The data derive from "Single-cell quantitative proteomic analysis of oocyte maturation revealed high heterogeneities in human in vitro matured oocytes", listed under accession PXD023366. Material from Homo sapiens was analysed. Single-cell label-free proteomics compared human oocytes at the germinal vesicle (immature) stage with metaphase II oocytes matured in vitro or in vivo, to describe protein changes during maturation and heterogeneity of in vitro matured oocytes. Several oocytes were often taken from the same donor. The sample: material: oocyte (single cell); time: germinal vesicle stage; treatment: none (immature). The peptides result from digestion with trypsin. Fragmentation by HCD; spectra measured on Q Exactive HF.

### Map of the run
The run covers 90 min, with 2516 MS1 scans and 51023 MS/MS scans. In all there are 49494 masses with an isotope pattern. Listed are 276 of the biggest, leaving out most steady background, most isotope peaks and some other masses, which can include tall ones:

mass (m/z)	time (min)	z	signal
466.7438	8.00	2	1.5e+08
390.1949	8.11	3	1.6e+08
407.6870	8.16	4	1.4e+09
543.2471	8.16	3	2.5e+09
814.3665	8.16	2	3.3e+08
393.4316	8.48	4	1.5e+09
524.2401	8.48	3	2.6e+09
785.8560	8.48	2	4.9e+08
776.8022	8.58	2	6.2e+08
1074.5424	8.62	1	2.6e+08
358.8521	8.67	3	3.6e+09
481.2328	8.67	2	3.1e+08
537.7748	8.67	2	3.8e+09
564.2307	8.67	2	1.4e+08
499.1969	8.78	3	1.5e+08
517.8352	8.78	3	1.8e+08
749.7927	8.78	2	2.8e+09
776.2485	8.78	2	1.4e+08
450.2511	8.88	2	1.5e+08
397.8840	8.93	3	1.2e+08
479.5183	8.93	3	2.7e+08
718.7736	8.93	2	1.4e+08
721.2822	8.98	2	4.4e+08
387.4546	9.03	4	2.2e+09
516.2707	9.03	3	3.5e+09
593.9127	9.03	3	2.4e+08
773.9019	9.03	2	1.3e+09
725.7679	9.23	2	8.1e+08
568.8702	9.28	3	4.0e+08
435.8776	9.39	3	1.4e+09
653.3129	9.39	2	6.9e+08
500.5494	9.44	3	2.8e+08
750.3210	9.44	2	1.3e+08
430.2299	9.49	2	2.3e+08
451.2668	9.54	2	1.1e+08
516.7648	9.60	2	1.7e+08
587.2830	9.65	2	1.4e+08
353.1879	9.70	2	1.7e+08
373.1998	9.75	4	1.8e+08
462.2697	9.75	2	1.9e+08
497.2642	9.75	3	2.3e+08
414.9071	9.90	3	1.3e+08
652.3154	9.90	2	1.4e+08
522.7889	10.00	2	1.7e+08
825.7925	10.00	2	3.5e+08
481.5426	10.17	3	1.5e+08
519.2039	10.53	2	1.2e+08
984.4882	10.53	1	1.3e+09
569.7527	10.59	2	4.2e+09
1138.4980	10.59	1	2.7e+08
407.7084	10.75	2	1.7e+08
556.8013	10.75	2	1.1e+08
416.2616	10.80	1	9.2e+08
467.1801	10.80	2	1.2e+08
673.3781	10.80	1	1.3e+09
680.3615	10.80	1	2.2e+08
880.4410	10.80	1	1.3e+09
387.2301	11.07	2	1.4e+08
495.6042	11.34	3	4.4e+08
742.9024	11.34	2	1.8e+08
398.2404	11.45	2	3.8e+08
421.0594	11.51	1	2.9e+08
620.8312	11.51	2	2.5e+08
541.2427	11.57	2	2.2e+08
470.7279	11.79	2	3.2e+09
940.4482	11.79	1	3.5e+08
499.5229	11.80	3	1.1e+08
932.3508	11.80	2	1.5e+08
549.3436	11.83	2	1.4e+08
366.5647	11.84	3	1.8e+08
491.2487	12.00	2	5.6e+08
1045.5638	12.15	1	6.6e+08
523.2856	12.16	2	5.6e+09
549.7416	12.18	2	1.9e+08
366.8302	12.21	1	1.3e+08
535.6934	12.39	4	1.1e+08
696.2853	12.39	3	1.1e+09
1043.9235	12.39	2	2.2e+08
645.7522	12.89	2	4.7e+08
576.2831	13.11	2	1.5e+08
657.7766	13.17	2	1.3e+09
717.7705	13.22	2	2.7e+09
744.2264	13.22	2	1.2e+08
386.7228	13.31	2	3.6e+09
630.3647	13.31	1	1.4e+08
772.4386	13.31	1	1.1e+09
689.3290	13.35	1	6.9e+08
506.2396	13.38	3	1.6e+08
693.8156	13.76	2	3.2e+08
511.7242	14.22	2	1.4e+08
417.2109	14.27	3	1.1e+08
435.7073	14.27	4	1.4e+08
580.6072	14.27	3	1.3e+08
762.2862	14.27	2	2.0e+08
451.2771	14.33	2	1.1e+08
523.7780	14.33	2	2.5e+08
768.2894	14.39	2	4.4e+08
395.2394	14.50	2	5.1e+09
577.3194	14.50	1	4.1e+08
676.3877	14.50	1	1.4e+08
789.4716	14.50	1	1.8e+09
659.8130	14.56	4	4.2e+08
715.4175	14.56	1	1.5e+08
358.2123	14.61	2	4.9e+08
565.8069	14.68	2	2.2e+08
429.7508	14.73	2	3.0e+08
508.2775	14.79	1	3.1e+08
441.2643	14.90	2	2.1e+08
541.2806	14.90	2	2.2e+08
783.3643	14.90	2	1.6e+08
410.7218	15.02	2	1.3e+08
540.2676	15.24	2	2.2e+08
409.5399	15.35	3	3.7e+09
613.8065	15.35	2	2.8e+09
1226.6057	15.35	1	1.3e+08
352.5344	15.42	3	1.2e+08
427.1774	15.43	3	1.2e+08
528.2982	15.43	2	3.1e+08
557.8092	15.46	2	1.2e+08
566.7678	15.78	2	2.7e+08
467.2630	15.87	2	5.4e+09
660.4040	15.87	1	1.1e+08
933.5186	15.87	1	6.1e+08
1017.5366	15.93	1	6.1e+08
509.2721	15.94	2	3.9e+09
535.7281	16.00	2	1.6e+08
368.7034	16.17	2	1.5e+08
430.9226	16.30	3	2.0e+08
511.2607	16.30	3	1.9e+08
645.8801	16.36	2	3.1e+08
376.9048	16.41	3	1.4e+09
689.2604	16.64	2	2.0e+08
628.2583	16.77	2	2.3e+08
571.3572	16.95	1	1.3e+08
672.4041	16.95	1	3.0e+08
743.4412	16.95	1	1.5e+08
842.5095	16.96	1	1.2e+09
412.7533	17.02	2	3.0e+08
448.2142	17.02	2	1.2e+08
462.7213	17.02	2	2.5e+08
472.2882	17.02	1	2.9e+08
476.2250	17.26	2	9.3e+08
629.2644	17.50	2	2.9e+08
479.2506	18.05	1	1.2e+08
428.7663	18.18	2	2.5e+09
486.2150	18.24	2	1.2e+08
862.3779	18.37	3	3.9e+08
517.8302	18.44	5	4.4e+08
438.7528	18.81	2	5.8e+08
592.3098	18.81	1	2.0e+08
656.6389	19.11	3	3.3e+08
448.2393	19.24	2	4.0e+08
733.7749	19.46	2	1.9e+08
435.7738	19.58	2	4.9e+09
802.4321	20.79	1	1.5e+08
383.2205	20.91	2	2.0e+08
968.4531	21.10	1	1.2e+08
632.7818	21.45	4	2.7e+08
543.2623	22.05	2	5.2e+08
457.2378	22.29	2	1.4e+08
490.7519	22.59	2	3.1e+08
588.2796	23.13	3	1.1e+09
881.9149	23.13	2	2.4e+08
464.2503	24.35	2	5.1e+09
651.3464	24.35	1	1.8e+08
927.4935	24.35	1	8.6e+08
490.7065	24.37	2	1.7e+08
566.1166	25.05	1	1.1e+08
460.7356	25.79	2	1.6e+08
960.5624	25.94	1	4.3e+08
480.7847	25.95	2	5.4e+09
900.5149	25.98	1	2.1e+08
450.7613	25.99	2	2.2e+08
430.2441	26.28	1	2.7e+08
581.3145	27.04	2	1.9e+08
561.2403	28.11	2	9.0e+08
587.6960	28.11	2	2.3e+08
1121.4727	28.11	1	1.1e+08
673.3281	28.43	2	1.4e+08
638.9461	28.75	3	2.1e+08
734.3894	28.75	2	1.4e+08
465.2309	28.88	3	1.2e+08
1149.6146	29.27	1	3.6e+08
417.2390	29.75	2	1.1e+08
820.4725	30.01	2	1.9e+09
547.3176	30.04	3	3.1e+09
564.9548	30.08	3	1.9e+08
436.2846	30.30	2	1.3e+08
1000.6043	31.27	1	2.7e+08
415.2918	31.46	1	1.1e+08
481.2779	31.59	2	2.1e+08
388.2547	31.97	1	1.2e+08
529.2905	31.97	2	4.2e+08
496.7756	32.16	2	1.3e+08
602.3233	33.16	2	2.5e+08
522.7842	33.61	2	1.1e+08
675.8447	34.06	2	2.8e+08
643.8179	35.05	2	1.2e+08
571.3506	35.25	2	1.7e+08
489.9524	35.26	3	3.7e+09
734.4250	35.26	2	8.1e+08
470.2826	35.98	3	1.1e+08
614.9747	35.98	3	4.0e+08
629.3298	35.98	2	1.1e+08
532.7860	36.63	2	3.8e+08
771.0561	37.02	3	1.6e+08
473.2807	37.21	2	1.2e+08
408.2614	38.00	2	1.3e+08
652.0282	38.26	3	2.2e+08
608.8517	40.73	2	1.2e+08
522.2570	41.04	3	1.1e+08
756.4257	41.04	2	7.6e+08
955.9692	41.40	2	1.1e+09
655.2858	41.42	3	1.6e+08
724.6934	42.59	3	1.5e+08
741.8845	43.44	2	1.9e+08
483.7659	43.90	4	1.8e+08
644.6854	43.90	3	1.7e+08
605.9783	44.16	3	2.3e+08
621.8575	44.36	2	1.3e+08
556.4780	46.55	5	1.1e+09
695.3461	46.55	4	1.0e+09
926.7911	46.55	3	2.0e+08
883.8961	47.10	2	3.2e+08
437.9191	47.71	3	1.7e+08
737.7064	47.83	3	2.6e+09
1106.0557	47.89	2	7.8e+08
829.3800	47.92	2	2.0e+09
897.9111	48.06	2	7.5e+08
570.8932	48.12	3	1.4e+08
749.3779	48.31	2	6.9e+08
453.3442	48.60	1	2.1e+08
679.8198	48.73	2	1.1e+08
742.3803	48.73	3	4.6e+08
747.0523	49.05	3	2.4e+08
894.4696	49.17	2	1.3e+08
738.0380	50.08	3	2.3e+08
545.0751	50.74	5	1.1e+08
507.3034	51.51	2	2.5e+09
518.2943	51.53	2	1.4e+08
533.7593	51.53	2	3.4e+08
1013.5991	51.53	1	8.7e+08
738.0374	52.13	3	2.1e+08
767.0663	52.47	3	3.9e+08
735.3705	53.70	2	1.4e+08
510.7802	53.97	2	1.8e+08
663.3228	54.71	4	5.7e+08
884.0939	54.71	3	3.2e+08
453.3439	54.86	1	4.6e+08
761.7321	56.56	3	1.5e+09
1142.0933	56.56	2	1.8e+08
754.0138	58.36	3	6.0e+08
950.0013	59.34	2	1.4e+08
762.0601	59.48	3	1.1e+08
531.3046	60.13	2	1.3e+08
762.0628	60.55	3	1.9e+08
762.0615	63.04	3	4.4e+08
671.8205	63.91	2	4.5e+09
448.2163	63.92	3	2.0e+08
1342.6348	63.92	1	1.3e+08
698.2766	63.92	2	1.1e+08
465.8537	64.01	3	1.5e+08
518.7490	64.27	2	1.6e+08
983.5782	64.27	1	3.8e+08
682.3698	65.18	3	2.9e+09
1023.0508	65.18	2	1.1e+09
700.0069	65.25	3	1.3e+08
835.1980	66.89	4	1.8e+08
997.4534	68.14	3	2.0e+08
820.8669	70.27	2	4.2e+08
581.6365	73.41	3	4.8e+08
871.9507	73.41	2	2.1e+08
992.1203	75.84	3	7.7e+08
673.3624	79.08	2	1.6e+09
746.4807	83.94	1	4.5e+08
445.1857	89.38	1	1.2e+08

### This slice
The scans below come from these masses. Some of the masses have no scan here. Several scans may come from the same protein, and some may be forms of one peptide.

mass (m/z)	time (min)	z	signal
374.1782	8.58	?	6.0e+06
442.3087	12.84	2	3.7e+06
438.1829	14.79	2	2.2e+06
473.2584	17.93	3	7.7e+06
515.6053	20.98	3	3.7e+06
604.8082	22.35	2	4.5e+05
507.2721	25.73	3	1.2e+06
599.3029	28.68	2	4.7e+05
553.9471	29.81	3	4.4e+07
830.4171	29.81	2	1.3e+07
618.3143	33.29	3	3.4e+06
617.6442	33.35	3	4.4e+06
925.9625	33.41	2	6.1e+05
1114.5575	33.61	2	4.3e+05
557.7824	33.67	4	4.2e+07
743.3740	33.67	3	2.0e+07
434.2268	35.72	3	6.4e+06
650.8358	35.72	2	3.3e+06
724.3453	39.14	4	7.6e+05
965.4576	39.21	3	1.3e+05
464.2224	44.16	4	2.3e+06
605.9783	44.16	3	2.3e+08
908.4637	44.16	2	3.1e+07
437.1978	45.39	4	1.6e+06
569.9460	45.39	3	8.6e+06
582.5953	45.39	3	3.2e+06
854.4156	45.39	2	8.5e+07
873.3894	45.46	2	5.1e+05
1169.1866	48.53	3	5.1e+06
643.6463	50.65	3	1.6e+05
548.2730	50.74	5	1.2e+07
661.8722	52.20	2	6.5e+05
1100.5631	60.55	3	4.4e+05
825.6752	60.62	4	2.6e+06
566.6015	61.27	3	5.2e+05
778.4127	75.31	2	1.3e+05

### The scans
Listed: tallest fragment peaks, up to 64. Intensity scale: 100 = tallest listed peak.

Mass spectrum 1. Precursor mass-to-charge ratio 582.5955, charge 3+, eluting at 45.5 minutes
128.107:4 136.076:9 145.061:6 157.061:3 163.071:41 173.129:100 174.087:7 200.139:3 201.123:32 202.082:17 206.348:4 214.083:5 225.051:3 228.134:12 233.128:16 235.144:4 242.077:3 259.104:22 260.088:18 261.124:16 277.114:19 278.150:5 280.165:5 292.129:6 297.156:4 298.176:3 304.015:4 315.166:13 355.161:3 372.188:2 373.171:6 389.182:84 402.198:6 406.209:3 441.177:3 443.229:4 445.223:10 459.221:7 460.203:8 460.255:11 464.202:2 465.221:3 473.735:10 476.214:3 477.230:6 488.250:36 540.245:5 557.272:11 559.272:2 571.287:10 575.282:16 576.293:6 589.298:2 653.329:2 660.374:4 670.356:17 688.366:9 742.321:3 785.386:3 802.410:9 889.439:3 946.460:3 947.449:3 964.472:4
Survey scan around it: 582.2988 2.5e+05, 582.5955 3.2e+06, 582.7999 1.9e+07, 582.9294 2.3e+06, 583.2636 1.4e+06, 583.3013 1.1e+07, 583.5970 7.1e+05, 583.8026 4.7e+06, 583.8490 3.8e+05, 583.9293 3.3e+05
Putative peptide: YVMLPVADQDQC[Carbamidomethyl]IR, carrying a calcium ion in place of two protons (+37.947 Da) at an undetermined site
Estimated probability: 0.25
Next best: anything else - 0.75
Peak labels:
576.293	y4
742.321	y12++
889.439	b8
559.272	y4-NH3
235.144	a2
136.076	immonium Y

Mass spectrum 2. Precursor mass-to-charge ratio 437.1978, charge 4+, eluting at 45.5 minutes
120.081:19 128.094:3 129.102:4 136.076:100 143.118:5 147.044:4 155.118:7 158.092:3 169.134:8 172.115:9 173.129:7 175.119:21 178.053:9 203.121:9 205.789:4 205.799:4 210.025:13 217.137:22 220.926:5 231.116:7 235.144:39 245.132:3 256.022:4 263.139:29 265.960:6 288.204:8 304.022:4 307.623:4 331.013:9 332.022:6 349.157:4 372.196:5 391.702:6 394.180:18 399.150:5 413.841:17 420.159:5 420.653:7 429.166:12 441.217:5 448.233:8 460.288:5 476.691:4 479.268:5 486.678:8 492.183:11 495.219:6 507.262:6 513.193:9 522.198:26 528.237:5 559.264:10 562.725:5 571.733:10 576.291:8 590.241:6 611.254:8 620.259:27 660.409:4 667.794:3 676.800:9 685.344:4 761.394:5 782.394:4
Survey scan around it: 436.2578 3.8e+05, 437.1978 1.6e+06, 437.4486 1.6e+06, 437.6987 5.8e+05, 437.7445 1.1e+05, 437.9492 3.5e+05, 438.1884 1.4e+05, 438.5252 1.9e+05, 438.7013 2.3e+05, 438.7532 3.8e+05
Putative peptide: YVMLPVADQDQC[Carbamidomethyl]IR, carrying a calcium ion in place of two protons (+37.947 Da) at an undetermined site
Estimated probability: 0.90
Peak labels:
175.119	y1 +R
288.204	y2 +I
448.233	y3 +C[Carbamidomethyl]
576.291	y4 +Q
486.678	y7++ +D[Cation:Ca]QD
522.198	y8++ +A
571.733	y9++ +V
620.259	y10++ +P
676.800	y11++ +L
263.139	b2 +YV
394.180	b3 +M
507.262	b4 +L
158.092	y1-NH3
559.264	y4-NH3
513.193	y8-H2O++
562.725	y9-H2O++
611.254	y10-H2O++
667.794	y11-H2O++
245.132	b2-H2O
235.144	a2
479.268	a4
203.121	int. VM-CO
231.116	int. VM
136.076	immonium Y

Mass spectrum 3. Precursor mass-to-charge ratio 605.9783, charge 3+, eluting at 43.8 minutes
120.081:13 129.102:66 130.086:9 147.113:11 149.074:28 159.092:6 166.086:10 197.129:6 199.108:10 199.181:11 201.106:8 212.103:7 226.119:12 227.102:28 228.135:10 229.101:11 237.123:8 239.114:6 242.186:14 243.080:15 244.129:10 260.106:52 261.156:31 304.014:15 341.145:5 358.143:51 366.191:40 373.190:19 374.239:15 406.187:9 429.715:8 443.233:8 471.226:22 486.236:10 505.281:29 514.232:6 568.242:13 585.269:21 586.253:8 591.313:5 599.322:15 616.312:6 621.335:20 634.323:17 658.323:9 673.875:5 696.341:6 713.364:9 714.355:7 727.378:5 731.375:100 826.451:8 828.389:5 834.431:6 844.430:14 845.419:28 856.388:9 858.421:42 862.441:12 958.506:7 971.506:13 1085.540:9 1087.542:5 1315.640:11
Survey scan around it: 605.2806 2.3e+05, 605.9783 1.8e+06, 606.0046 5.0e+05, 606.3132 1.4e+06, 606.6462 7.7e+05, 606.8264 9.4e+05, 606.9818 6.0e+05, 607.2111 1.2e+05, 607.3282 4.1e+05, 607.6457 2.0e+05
Putative peptide: MQLKPMEINPEMLNK
Estimated probability: 0.99
Peak labels:
147.113	y1 +K
261.156	y2 +N
374.239	y3 +L
505.281	y4 +M
634.323	y5 +E
731.375	y6 +P
366.191	y6++
845.419	y7 +N
958.506	y8 +I
1087.542	y9 +E
1315.640	y11 +PM
658.323	y11++
260.106	b2 +MQ
373.190	b3 +L
858.421	b7
429.715	b7++
971.506	b8 +I
1085.540	b9 +N
129.102	y1-H2O
130.086	y1-NH3
244.129	y2-NH3
616.312	y5-H2O
713.364	y6-H2O
714.355	y6-NH3
828.389	y7-NH3
834.431	y14-NH3++
243.080	b2-NH3
199.108	int. PE-CO
201.106	int. PM-CO
212.103	int. NP
227.102	int. PE
228.135	int. IN
229.101	int. PM
242.186	int. LK
341.145	int. NPE
358.143	int. PME
471.226	int. PMEI
486.236	int. KPME
585.269	int. PMEIN

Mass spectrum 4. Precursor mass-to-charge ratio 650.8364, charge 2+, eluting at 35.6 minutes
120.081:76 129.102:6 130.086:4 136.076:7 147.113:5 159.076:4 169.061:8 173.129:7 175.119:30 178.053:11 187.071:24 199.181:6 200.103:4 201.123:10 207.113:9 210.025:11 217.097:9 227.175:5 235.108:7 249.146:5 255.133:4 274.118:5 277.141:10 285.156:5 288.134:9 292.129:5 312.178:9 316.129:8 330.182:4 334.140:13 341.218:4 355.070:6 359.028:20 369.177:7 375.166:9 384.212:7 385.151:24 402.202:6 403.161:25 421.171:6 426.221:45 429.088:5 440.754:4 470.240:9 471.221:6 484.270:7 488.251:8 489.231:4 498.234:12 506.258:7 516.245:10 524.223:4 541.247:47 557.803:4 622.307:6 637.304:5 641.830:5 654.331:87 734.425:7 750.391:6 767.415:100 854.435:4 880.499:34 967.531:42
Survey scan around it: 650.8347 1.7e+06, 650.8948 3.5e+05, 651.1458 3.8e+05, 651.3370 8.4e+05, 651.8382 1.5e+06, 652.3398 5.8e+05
Putative peptide: EGFSLLIDNHR
Estimated probability: 0.99
Peak labels:
175.119	y1 +R
312.178	y2 +H
426.221	y3 +N
541.247	y4 +D
654.331	y5 +I
767.415	y6 +L
384.212	y6++
880.499	y7 +L
440.754	y7++
967.531	y8 +S
484.270	y8++
557.803	y9++ +F
187.071	b2 +EG
334.140	b3 +F
421.171	b4 +S
524.223	y4-NH3
637.304	y5-NH3
750.391	y6-NH3
169.061	b2-H2O
316.129	b3-H2O
403.161	b4-H2O
516.245	b5-H2O
159.076	a2
641.830	prec-H2O++
173.129	int. SL-CO
199.181	int. LL-CO
201.123	int. SL
207.113	int. FS-CO
217.097	int. FS-H2O
227.175	int. LL
235.108	int. FS
274.118	int. GFS-H2O
292.129	int. GFS
120.081	immonium F

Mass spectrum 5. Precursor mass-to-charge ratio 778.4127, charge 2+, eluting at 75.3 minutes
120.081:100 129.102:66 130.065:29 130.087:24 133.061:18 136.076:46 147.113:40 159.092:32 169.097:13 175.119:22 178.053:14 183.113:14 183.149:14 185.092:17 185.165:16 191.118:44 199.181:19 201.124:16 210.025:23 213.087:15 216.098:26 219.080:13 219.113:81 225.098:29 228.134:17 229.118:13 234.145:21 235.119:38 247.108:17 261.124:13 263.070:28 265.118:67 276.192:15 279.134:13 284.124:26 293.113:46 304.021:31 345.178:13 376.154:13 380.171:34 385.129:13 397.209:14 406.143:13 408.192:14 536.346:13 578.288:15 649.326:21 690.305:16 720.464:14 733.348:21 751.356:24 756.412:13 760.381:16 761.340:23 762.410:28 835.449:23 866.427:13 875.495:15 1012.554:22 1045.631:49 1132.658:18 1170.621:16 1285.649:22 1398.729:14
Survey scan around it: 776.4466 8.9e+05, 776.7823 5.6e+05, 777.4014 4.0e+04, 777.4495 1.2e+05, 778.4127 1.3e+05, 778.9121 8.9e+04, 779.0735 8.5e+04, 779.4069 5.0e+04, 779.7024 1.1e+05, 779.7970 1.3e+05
Putative peptide: EYMSPDIALLYLK
Estimated probability: 0.99
Peak labels:
147.113	y1 +K
536.346	y4 +LYL
720.464	y6 +AL
1045.631	y9 +PDI
1132.658	y10 +S
293.113	b2 +EY
129.102	y1-H2O
130.087	y1-NH3
406.143	b3-H2O
265.118	a2
397.209	int. PDIA
136.076	immonium Y

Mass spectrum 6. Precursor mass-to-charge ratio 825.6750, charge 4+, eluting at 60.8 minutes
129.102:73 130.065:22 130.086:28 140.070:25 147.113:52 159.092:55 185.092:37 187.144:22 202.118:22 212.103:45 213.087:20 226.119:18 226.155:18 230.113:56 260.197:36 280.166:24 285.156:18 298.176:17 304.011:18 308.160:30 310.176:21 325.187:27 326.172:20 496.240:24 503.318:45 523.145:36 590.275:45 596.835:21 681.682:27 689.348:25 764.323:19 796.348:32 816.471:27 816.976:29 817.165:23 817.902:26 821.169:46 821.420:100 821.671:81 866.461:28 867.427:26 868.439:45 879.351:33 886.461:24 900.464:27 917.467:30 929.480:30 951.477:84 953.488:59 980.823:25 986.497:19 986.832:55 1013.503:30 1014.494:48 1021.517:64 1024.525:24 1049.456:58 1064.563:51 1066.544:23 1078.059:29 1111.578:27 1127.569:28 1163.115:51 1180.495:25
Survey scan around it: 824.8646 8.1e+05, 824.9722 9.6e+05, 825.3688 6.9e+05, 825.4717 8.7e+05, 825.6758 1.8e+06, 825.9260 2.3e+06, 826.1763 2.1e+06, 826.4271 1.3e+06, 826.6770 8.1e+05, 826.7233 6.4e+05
Putative peptide: QTIGNSCGTIGLIHAVANNQDKLGFEDGSVLK
Estimated probability: 0.90
Peak labels:
147.113	y1 +K
260.197	y2 +L
503.318	y5 +GSV
951.477	y9
1064.563	y10 +L
596.835	y11++ +K
917.467	y17++
1021.517	y19++ +HA
1078.059	y20++ +I
1163.115	y22++ +GL
900.464	y26+++
929.480	y27+++ +S
986.497	y29+++ +GN
230.113	b2 +QT
129.102	y1-H2O
130.086	y1-NH3
212.103	b2-H2O
213.087	b2-NH3
325.187	b3-H2O
326.172	b3-NH3
689.348	b14-H2O++
867.427	b18-NH3++
202.118	a2
821.169	prec-H2O++++
821.420	prec-NH3++++
285.156	int. IGN
821.671	prec-NH3++++ M+1
986.832	y29+++ M+1

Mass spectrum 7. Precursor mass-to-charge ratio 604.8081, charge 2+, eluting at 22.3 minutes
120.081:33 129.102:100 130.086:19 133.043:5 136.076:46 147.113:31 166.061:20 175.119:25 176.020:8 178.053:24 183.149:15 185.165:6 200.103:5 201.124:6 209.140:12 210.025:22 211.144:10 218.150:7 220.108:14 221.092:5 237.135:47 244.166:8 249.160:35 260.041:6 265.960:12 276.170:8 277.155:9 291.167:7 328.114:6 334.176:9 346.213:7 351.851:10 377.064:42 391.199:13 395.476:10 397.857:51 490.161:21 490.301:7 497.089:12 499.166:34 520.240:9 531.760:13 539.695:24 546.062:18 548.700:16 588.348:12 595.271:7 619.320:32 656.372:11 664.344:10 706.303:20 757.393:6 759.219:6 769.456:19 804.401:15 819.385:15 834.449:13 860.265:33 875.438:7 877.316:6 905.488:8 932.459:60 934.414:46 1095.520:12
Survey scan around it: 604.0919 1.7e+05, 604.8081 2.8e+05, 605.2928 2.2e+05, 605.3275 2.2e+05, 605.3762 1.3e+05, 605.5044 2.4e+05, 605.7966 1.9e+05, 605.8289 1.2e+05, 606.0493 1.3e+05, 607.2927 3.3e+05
Putative peptide: IYGAGQPFAER
Estimated probability: 0.99
Peak labels:
175.119	y1 +R
619.320	y5
804.401	y7 +GQ
875.438	y8 +A
932.459	y9 +G
1095.520	y10 +Y
277.155	b2 +IY
334.176	b3 +G
249.160	a2
120.081	immonium F
136.076	immonium Y

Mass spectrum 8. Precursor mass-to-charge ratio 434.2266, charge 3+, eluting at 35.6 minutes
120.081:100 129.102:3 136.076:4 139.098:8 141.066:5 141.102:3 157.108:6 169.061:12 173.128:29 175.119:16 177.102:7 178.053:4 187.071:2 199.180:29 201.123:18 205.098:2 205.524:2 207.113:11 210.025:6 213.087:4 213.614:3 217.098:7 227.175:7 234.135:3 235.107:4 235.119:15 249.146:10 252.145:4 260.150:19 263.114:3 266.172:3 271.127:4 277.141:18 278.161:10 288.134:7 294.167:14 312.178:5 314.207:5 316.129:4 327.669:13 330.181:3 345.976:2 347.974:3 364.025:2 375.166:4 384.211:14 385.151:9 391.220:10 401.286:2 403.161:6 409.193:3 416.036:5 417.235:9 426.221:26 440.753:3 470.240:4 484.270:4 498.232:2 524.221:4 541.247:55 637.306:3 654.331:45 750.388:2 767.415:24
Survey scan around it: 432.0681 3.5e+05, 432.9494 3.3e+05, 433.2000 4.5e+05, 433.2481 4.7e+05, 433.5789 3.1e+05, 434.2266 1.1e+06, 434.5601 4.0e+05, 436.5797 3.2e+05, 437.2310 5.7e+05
The same neutral mass as scan 4, in a different charge state and at about the same time. Shared peaks include that scan's y2, y3, y4, y5, y6, y6++, y7++ and y8++.
Putative peptide: EGFSLLIDNHR
Estimated probability: 0.99
Peak labels:
175.119	y1 +R
312.178	y2 +H
426.221	y3 +N
213.614	y3++
541.247	y4 +D
271.127	y4++
654.331	y5 +I
327.669	y5++
767.415	y6 +L
384.211	y6++
440.753	y7++ +L
484.270	y8++ +S
187.071	b2 +EG
157.108	y1-H2O
294.167	y2-H2O
409.193	y3-NH3
524.221	y4-NH3
637.306	y5-NH3
750.388	y6-NH3
169.061	b2-H2O
316.129	b3-H2O
403.161	b4-H2O
173.128	int. SL-CO
177.102	int. GF-CO
199.180	int. LL-CO
201.123	int. SL
205.098	int. GF
207.113	int. FS-CO
217.098	int. FS-H2O
227.175	int. LL
235.107	int. FS
314.207	int. SLL
120.081	immonium F

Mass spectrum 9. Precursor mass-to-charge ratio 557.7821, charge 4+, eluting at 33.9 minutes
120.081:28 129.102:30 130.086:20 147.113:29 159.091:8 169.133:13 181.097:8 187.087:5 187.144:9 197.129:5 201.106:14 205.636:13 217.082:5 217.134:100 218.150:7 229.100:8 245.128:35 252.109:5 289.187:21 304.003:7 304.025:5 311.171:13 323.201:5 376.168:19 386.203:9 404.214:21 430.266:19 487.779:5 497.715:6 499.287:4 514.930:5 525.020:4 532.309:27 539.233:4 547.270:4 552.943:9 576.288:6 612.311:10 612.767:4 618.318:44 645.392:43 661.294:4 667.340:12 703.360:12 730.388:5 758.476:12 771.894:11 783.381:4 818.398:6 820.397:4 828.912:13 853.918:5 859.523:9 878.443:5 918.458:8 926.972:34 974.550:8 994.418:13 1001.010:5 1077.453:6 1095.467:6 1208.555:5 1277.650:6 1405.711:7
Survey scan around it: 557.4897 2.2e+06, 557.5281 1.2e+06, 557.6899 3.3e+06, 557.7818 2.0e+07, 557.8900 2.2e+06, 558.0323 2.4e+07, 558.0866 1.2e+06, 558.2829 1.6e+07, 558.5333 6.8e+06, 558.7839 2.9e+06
Putative peptide: MPFPVNHGASSEDTLLKDAAK
Estimated probability: 0.99
Peak labels:
147.113	y1 +K
218.150	y2 +A
289.187	y3 +A
404.214	y4 +D
532.309	y5 +K
645.392	y6 +L
323.201	y6++
758.476	y7 +L
859.523	y8 +T
430.266	y8++
974.550	y9 +D
487.779	y9++
1277.650	y12 +SSE
1405.711	y14 +GA
703.360	y14++
771.894	y15++ +H
514.930	y15+++
828.912	y16++ +N
552.943	y16+++
878.443	y17++ +V
926.972	y18++ +P
618.318	y18+++
667.340	y19+++ +F
525.020	y20++++ +P
229.100	b2 +MP
376.168	b3 +F
129.102	y1-H2O
130.086	y1-NH3
386.203	y4-H2O
820.397	y16-NH3++
918.458	y18-NH3++
201.106	a2
169.133	int. PV-CO
197.129	int. PV
217.082	int. SE
217.134	int. PF-CO
245.128	int. PF
252.109	int. NH
311.171	int. PVN
576.288	int. PVNHGA
120.081	immonium F

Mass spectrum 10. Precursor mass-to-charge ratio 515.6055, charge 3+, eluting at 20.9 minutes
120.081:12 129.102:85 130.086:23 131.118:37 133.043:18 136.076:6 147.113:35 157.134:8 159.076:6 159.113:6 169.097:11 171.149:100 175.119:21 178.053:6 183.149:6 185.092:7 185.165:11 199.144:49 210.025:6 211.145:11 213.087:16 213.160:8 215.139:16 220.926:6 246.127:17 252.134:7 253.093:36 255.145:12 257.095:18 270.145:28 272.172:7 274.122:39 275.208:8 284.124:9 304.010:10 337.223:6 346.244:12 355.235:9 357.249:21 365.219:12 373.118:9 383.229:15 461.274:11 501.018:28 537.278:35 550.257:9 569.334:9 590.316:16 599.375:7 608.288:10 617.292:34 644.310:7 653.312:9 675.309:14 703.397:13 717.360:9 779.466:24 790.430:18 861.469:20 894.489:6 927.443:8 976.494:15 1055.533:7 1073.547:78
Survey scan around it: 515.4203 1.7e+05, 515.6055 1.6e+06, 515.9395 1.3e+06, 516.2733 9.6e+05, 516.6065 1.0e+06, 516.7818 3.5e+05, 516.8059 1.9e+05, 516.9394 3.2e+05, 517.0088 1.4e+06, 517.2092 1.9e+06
Putative peptide: VVIC[Carbamidomethyl]PDASLEDAKK
Estimated probability: 0.99
Peak labels:
147.113	y1 +K
275.208	y2 +K
346.244	y3 +A
461.274	y4 +D
590.316	y5 +E
703.397	y6 +L
790.430	y7 +S
861.469	y8 +A
976.494	y9 +D
1073.547	y10 +P
537.278	y10++
617.292	y11++ +C[Carbamidomethyl]
199.144	b2 +VV
129.102	y1-H2O
130.086	y1-NH3
1055.533	y10-H2O
608.288	y11-H2O++
171.149	a2
159.076	int. AS
185.092	int. PD-CO
185.165	int. VI-CO
213.087	int. PD
213.160	int. VI
246.127	int. IC[Carbamidomethyl]-CO
274.122	int. IC[Carbamidomethyl]
284.124	int. PDA
373.118	int. C[Carbamidomethyl]PD
133.043	immonium C(cam)

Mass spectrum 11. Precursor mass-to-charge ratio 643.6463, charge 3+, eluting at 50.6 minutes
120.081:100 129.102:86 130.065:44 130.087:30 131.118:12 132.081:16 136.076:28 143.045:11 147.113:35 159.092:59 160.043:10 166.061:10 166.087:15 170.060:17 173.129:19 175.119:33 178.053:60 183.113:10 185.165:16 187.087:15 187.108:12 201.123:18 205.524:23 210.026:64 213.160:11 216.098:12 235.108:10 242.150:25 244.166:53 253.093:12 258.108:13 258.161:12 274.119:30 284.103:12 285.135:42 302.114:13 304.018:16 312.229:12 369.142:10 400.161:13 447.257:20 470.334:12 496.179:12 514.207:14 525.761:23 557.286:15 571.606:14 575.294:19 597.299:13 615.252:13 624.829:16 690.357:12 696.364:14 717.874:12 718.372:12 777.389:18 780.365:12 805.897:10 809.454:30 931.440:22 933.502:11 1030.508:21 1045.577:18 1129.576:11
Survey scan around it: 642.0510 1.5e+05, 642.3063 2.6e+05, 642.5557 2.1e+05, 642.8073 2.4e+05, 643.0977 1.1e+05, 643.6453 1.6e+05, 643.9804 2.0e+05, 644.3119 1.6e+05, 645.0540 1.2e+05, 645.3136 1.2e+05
Putative peptide: DWQEQLVVGHNVSFDR
Estimated probability: 0.70
Next best: anything else - 0.30
Peak labels:
175.119	y1 +R
931.440	y8
1030.508	y9 +V
1129.576	y10 +V
302.114	b2 +DW
805.897	y14-NH3++
284.103	b2-H2O
274.119	a2
312.229	int. LVV
120.081	immonium F
159.092	immonium W

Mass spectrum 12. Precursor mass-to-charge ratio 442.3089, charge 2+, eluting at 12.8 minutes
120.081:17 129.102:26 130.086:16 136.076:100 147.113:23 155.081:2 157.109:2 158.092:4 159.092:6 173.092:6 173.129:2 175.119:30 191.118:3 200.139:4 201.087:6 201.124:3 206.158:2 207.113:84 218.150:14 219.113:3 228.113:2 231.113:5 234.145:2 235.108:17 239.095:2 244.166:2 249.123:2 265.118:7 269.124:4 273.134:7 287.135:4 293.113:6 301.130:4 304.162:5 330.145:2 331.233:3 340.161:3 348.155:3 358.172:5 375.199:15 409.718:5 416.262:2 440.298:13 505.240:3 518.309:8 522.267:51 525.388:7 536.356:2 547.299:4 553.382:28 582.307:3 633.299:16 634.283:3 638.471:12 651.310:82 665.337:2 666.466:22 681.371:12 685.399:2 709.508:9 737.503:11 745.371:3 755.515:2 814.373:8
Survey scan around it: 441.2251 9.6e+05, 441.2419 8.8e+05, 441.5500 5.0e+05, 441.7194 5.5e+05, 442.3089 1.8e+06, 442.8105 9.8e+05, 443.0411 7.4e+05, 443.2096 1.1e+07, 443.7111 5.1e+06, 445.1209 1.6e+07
Putative peptide: RALVILAK
Estimated probability: 0.98
Peak labels:
147.113	y1 +K
218.150	y2 +A
331.233	y3 +L
440.298	b4
553.382	b5 +I
666.466	b6 +L
737.503	b7 +A
129.102	y1-H2O
130.086	y1-NH3
200.139	y2-H2O
201.124	y2-NH3
536.356	b5-NH3
525.388	a5
638.471	a6
709.508	a7
Probably co-isolated: AYEFAER, charge 2, m/z 443.21; its peaks: y1 175.119, b2 235.108, y2 304.162, y3 375.199, y4 522.267, y5 651.310, y6 814.373

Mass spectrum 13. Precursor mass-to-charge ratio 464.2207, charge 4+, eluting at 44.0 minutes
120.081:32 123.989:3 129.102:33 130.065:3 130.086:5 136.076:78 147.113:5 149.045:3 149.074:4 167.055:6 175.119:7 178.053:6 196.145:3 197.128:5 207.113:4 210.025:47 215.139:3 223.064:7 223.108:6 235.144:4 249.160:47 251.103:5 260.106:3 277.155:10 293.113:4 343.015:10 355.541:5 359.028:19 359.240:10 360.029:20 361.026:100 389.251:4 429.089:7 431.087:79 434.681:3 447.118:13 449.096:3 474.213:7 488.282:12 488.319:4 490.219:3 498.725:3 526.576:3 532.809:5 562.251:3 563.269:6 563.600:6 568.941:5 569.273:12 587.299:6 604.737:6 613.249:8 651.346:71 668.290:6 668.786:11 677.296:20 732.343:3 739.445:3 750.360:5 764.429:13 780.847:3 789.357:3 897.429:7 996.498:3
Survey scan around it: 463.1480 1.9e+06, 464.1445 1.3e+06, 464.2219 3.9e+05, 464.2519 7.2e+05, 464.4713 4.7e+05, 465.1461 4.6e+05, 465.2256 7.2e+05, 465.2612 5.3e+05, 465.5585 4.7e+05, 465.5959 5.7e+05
Putative peptide: none found

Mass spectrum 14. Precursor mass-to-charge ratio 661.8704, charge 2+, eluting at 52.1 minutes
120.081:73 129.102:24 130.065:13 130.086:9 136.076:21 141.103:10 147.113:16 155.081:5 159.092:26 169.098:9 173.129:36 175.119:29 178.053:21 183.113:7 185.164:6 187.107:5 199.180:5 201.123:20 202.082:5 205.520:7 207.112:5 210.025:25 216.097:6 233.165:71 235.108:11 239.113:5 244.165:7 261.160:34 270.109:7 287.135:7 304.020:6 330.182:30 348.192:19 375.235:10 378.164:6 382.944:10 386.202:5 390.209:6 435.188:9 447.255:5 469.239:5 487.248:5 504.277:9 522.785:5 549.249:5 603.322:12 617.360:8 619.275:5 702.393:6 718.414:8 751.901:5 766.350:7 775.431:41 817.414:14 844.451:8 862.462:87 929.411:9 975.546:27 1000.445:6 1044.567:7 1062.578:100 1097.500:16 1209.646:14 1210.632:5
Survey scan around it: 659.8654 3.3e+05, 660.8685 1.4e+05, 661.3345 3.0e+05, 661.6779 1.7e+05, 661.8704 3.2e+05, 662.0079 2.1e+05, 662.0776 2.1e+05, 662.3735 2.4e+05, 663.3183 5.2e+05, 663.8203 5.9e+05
Putative peptide: IFSLSGTLETVR
Estimated probability: 0.99
Peak labels:
175.119	y1 +R
375.235	y3 +TV
504.277	y4 +E
617.360	y5 +L
718.414	y6 +T
775.431	y7 +G
862.462	y8 +S
975.546	y9 +L
1062.578	y10 +S
1209.646	y11 +F
261.160	b2 +IF
348.192	b3 +S
487.248	y4-NH3
844.451	y8-H2O
1044.567	y10-H2O
522.785	y10-H2O++
330.182	b3-H2O
233.165	a2
173.129	int. SL-CO
183.113	int. SL-H2O
201.123	int. SL
207.112	int. FS-CO
235.108	int. FS
120.081	immonium F

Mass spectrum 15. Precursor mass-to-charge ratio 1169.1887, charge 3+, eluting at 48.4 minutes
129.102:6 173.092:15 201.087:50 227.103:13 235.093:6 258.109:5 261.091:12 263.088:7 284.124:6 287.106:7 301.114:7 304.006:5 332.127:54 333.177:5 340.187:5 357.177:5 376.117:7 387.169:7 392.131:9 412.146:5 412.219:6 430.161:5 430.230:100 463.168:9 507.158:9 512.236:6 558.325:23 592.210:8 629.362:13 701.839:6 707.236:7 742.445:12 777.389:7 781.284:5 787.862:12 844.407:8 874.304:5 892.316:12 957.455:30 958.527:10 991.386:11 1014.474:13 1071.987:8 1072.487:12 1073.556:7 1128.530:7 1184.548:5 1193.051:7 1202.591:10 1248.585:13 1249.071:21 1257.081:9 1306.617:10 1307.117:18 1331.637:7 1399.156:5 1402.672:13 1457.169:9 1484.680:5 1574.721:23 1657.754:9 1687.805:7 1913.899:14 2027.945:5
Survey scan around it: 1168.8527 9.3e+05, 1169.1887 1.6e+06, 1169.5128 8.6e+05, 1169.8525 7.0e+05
Putative peptide: no confident match

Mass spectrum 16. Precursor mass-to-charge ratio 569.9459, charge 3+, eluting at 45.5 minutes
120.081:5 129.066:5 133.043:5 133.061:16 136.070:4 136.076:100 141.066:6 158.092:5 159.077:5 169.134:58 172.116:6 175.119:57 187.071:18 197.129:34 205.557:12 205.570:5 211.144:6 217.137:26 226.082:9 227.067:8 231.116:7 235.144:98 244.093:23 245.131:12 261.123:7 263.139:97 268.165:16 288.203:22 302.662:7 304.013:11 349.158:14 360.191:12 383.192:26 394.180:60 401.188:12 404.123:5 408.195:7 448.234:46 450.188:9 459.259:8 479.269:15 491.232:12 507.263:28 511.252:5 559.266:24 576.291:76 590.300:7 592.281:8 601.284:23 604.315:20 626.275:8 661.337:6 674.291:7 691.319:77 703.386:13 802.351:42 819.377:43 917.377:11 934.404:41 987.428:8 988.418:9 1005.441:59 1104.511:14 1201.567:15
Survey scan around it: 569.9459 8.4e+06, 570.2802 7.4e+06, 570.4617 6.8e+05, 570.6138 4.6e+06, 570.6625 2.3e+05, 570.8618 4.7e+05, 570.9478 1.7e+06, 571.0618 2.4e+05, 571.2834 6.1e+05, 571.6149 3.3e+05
Against scan 2, this peptide measures about 37.95 Da lighter. The peaks in common include that scan's b2, b3, b4, y1, y2, y3 and y4. Moved by the same mass, divided by the ion's charge: that scan's y10++ to 601.284.
Putative peptide: YVMLPVADQDQC[Carbamidomethyl]IR
Estimated probability: 0.99
Peak labels:
175.119	y1 +R
288.203	y2 +I
448.234	y3 +C[Carbamidomethyl]
576.291	y4 +Q
691.319	y5 +D
819.377	y6 +Q
934.404	y7 +D
1005.441	y8 +A
1104.511	y9 +V
1201.567	y10 +P
601.284	y10++
263.139	b2 +YV
394.180	b3 +M
507.263	b4 +L
604.315	b5 +P
703.386	b6 +V
158.092	y1-NH3
559.266	y4-NH3
674.291	y5-NH3
802.351	y6-NH3
401.188	y6-H2O++
917.377	y7-NH3
987.428	y8-H2O
988.418	y8-NH3
592.281	y10-H2O++
245.131	b2-H2O
235.144	a2
479.269	a4
159.077	int. AD-CO
169.134	int. PV-CO
187.071	int. AD
197.129	int. PV
211.144	int. LP
231.116	int. VM
244.093	int. DQ
268.165	int. PVA
383.192	int. PVAD
404.123	int. DQC[Carbamidomethyl]
511.252	int. PVADQ
626.275	int. PVADQD
133.043	immonium C(cam)
136.076	immonium Y

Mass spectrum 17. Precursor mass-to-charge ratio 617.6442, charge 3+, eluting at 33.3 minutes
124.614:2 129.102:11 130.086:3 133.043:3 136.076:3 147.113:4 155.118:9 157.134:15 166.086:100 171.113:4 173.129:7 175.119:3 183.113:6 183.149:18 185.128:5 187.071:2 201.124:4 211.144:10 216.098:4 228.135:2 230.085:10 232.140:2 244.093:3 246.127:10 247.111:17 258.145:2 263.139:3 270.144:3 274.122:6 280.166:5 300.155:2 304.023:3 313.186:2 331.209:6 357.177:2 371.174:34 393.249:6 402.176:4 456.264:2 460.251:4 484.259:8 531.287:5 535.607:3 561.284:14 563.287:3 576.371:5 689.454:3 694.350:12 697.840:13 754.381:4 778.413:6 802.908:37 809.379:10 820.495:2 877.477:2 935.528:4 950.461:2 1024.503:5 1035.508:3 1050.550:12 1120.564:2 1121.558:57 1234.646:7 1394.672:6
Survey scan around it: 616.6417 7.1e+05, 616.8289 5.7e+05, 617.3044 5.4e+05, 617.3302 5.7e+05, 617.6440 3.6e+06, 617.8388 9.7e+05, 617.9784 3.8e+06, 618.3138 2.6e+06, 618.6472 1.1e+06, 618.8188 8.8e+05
Putative peptide: VM[Oxidation]PIC[Carbamidomethyl]LPSKDYAEVGR
Estimated probability: 0.99
Peak labels:
175.119	y1 +R
232.140	y2 +G
331.209	y3 +V
460.251	y4 +E
531.287	y5 +A
694.350	y6 +Y
809.379	y7 +D
1024.503	y9 +SK
1121.558	y10 +P
561.284	y10++
1234.646	y11 +L
1394.672	y12 +C[Carbamidomethyl]
697.840	y12++
754.381	y13++ +I
802.908	y14++ +P
535.607	y14+++
247.111	b2 +VM[Oxidation]
183.113	b2-CH4SO
280.166	b3-CH4SO
393.249	b4-CH4SO
300.155	int. AEV
313.186	int. PSK
357.177	int. AEVG
371.174	int. PIC[Carbamidomethyl]
484.259	int. PIC[Carbamidomethyl]L
133.043	immonium C(cam)
136.076	immonium Y

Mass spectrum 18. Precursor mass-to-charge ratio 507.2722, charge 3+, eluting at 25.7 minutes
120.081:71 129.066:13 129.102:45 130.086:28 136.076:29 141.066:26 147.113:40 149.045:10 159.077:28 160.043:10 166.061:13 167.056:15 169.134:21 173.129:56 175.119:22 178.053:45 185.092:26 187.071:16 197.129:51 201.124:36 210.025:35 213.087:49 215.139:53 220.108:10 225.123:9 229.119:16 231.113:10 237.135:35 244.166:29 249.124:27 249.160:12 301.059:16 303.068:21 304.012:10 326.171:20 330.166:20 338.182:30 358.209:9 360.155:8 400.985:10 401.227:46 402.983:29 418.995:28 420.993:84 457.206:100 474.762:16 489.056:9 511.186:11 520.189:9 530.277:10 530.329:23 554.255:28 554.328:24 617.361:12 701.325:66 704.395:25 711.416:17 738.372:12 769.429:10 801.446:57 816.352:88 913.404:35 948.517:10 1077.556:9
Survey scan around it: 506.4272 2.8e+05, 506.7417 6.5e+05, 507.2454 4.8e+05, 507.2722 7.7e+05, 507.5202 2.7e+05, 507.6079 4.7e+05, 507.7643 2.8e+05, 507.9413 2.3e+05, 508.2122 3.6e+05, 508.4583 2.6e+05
Putative peptide: EITVEFPSSPGTKK
Estimated probability: 0.99
Peak labels:
147.113	y1 +K
530.329	y5
617.361	y6 +S
704.395	y7 +S
801.446	y8 +P
401.227	y8++
948.517	y9 +F
474.762	y9++
1077.556	y10 +E
129.102	y1-H2O
130.086	y1-NH3
530.277	y10-H2O++
225.123	b2-H2O
326.171	b3-H2O
215.139	a2
330.166	int. TVE
120.081	immonium F
Probably co-isolated: VPDFSEYR, charge 2, m/z 506.74; its peaks: y1 175.119, b2 197.129, y2 338.182, y4 554.255, y5 701.325, y6 816.352, y7 913.404

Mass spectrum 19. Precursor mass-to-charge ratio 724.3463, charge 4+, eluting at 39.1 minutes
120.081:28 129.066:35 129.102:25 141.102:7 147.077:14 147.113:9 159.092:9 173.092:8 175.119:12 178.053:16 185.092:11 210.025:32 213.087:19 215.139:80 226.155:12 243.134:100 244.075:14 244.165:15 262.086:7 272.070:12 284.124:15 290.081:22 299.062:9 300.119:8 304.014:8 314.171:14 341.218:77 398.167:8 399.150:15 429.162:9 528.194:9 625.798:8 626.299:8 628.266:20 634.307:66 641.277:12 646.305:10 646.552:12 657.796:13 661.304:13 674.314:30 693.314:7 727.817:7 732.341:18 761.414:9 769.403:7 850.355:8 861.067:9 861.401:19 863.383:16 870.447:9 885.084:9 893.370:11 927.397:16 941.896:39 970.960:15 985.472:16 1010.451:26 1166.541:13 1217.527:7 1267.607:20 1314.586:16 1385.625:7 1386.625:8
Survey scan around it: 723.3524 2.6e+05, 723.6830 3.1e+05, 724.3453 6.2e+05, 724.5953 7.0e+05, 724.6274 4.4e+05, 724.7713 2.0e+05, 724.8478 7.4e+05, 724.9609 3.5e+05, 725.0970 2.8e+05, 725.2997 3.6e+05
Putative peptide: LEAPDADELPKGEFDPGQDTYQHPPK
Estimated probability: 0.90
Peak labels:
147.113	y1 +K
244.165	y2 +P
341.218	y3 +P
769.403	y6 +YQH
870.447	y7 +T
985.472	y8 +D
1267.607	y11 +PGQ
634.307	y11++
970.960	y17++
861.067	y23+++
243.134	b2 +LE
314.171	b3 +A
129.102	y1-H2O
226.155	y2-H2O
625.798	y11-NH3++
215.139	a2
185.092	int. PD-CO
213.087	int. PD
284.124	int. APD
398.167	int. DPGQ
399.150	int. PDAD
528.194	int. PDADE
641.277	int. PDADEL
674.314	int. PKGEFD
120.081	immonium F
626.299	y11-NH3++ M+1
861.401	y23+++ M+1
Probably co-isolated: EC[Carbamidomethyl]PSDEC[Carbamidomethyl]GAGVFMASHFDR, charge 3, m/z 724.63; its peaks: y1 175.119, b2 290.081, y5 661.304, y6 732.341, y7 863.383, y8 1010.451, y10 1166.541

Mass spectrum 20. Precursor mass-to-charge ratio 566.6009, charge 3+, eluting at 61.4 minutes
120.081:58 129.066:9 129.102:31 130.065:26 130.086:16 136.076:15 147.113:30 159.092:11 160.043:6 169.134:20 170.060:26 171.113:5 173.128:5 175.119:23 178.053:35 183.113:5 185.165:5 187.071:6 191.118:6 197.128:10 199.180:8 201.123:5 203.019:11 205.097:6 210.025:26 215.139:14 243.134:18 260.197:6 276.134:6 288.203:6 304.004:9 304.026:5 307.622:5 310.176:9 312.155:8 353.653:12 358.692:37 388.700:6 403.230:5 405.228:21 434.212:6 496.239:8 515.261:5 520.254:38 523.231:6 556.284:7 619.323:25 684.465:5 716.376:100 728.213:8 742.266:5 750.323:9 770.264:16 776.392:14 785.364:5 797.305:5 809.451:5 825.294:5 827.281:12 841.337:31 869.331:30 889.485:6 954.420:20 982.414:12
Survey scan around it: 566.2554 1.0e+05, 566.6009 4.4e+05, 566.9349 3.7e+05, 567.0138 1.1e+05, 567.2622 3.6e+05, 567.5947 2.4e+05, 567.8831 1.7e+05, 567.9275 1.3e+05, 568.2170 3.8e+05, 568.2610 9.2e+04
Putative peptide: GAEEMETVIPVDVMR + a sodium ion in place of a proton (+21.982 Da) (site open)
Estimated probability: 0.90
Peak labels:
175.119	y1 +R
405.228	y3 +VM
520.254	y4 +D
619.323	y5 +V
716.376	y6 +P
358.692	y6++
785.364	y13++
129.066	b2 +GA
770.264	b7
869.331	b8 +V
982.414	b9 +I
742.266	a7
841.337	a8
954.420	a9
312.155	int. PVD

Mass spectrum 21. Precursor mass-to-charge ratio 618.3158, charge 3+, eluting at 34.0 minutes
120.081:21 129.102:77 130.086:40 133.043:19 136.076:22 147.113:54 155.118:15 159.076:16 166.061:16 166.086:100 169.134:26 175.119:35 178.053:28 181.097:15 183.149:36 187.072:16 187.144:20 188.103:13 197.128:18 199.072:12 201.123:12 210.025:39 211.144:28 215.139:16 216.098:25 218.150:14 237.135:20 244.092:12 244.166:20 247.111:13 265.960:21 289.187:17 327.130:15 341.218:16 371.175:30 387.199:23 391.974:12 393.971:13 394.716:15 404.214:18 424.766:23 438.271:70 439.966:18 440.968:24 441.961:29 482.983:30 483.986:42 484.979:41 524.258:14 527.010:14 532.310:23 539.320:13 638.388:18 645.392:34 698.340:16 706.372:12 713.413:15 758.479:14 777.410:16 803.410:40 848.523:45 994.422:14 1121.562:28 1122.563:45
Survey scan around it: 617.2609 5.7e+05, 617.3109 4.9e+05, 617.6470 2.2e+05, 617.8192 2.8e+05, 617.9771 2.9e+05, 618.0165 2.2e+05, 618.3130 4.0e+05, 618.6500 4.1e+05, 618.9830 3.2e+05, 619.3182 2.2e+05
Against scan 9, this peptide measures about 375.17 Da lighter. Shared peaks include that scan's y1, y2, y3, y4, y5, y6 and y7.
Putative peptide: PVNHGASSEDTLLKDAAK
Estimated probability: 0.99
Peak labels:
147.113	y1 +K
218.150	y2 +A
289.187	y3 +A
404.214	y4 +D
532.310	y5 +K
645.392	y6 +L
758.479	y7 +L
197.128	b2 +PV
994.422	b10
129.102	y1-H2O
130.086	y1-NH3
201.123	y2-NH3
169.134	a2

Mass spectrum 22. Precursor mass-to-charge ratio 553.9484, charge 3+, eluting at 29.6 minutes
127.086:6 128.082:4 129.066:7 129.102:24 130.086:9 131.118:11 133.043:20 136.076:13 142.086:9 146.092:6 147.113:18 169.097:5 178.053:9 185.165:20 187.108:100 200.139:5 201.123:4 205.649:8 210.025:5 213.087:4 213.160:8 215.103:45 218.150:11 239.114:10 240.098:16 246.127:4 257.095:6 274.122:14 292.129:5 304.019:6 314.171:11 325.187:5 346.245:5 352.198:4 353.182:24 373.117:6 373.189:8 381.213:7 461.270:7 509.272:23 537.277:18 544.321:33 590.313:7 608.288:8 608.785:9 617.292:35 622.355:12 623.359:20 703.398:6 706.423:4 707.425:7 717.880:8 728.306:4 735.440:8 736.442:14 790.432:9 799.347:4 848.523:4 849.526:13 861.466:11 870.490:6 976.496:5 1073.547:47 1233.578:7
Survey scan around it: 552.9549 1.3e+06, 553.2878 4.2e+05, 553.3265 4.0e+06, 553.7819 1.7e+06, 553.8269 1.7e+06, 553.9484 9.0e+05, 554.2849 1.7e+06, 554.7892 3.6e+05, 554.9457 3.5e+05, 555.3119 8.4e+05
Relative to scan 10, the neutral mass is about 115.03 Da heavier. Shared peaks include scan 10's y5, y6, y7, y8, y9, y10, y10++ and y11++. Shifted by that mass: that scan's b2 to 314.171 (b3 here).
Putative peptide: DVVIC[Carbamidomethyl]PDASLEDAKK
Estimated probability: 0.95
Peak labels:
147.113	y1 +K
346.245	y3 +AK
461.270	y4 +D
590.313	y5 +E
703.398	y6 +L
790.432	y7 +S
861.466	y8 +A
976.496	y9 +D
1073.547	y10 +P
537.277	y10++
1233.578	y11 +C[Carbamidomethyl]
617.292	y11++
215.103	b2 +DV
314.171	b3 +V
129.102	y1-H2O
130.086	y1-NH3
608.288	y11-H2O++
608.785	y11-NH3++
187.108	a2
185.165	int. VI-CO
200.139	int. AK
201.123	int. SL
213.087	int. PD
213.160	int. VI
246.127	int. IC[Carbamidomethyl]-CO
274.122	int. IC[Carbamidomethyl]
373.117	int. C[Carbamidomethyl]PD
373.189	int. VIC[Carbamidomethyl]
133.043	immonium C(cam)

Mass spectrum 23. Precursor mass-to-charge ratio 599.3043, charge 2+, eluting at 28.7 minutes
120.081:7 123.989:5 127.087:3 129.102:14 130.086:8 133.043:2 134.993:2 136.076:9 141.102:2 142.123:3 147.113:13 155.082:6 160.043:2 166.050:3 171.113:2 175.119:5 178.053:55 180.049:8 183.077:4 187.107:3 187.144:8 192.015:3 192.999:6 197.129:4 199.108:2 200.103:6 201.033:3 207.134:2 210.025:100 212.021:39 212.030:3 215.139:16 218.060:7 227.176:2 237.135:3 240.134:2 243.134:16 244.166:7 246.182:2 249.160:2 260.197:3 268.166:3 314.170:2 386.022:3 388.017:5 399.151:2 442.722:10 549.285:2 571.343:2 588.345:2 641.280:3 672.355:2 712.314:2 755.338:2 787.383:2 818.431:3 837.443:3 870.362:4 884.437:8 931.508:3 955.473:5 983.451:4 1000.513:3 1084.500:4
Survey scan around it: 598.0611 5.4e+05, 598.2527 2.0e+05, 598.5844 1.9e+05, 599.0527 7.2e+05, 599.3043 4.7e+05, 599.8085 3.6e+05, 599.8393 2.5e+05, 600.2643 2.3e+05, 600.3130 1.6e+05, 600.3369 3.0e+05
Relative to scan 19, this peptide measures about 1696.76 Da lighter. Recurring here: scan 19's b2, b3, y1 and y2.
Putative peptide: LEAPDADELPK
Estimated probability: 0.99
Peak labels:
147.113	y1 +K
244.166	y2 +P
672.355	y6
787.383	y7 +D
884.437	y8 +P
442.722	y8++
955.473	y9 +A
243.134	b2 +LE
314.170	b3 +A
712.314	b7
129.102	y1-H2O
130.086	y1-NH3
215.139	a2

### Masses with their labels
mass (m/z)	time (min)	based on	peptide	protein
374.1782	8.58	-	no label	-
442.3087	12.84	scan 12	RALVILAK	PARK7
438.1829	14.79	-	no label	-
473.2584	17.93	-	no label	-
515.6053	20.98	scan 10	VVIC[Carbamidomethyl]PDASLEDAKK	PARK7
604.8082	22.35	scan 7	IYGAGQPFAER	POLG
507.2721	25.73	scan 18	EITVEFPSSPGTKK	ZP2
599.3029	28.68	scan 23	LEAPDADELPK	ACO2
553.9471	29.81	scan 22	DVVIC[Carbamidomethyl]PDASLEDAKK	PARK7
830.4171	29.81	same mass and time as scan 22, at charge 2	DVVIC[Carbamidomethyl]PDASLEDAKK	PARK7
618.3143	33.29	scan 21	PVNHGASSEDTLLKDAAK	UCHL1
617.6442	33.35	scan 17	VM[Oxidation]PIC[Carbamidomethyl]LPSKDYAEVGR	HP
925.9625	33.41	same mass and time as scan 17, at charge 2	VM[Oxidation]PIC[Carbamidomethyl]LPSKDYAEVGR	HP
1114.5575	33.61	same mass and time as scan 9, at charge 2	MPFPVNHGASSEDTLLKDAAK	UCHL1
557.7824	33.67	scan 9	MPFPVNHGASSEDTLLKDAAK	UCHL1
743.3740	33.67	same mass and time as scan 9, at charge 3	MPFPVNHGASSEDTLLKDAAK	UCHL1
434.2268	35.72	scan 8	EGFSLLIDNHR	ZP2
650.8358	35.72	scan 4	EGFSLLIDNHR	ZP2
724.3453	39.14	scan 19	LEAPDADELPKGEFDPGQDTYQHPPK	ACO2
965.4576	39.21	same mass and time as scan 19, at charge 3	LEAPDADELPKGEFDPGQDTYQHPPK	ACO2
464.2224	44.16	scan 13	no label	-
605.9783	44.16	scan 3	MQLKPMEINPEMLNK	UCHL1
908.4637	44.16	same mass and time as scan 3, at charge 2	MQLKPMEINPEMLNK	UCHL1
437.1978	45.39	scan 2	YVMLPVADQDQC[Carbamidomethyl]IR with a calcium ion in place of two protons (+37.947 Da); the site is not settled	HP
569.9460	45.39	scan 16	YVMLPVADQDQC[Carbamidomethyl]IR	HP
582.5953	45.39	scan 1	YVMLPVADQDQC[Carbamidomethyl]IR and a calcium ion in place of two protons (+37.947 Da), position not fixed by the fragments (only a guess)	HP, if the peptide is right
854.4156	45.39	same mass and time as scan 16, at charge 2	YVMLPVADQDQC[Carbamidomethyl]IR	HP
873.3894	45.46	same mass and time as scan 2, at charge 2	YVMLPVADQDQC[Carbamidomethyl]IR and a calcium ion in place of two protons (+37.947 Da), position not fixed by the fragments	HP
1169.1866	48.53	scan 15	no label	-
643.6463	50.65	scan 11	DWQEQLVVGHNVSFDR (uncertain)	POLG, if the peptide is right
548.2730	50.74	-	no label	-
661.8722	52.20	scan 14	IFSLSGTLETVR	POLDIP2
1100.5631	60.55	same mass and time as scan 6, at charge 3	QTIGNSCGTIGLIHAVANNQDKLGFEDGSVLK	UCHL1
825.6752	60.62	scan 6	QTIGNSCGTIGLIHAVANNQDKLGFEDGSVLK	UCHL1
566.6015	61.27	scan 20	GAEEMETVIPVDVMR with a sodium ion in place of a proton (+21.982 Da); the site is not settled	PARK7
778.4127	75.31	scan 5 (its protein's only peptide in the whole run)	EYMSPDIALLYLK	OVCH1 (rests on one peptide)

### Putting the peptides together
- Scans 2, 16 and 17: 2 peptides of Haptoglobin (HP, P00738). These scans cover residues 262-277 and 298-311 of its 406 residues. Scan 1 may belong here too.
- Scans 3, 6, 9 and 21: 4 peptides of Ubiquitin carboxyl-terminal hydrolase isozyme L1 (UCHL1, P09936). These scans cover residues 1-15, 84-115 and 179-199 of its 223 residues.
- Scans 4, 8 and 18: 2 peptides of Zona pellucida sperm-binding protein 2 (ZP2, Q05996). These scans cover residues 59-72 and 205-215 of its 745 residues.
- Scans 10, 12, 20 and 22: 4 peptides of Parkinson disease protein 7 (PARK7, Q99497). These scans cover residues 5-27 and 49-63 of its 189 residues.
- Scans 19 and 23: 2 peptides of Aconitate hydratase, mitochondrial (ACO2, Q99798). These scans cover residues 524-549 of its 780 residues.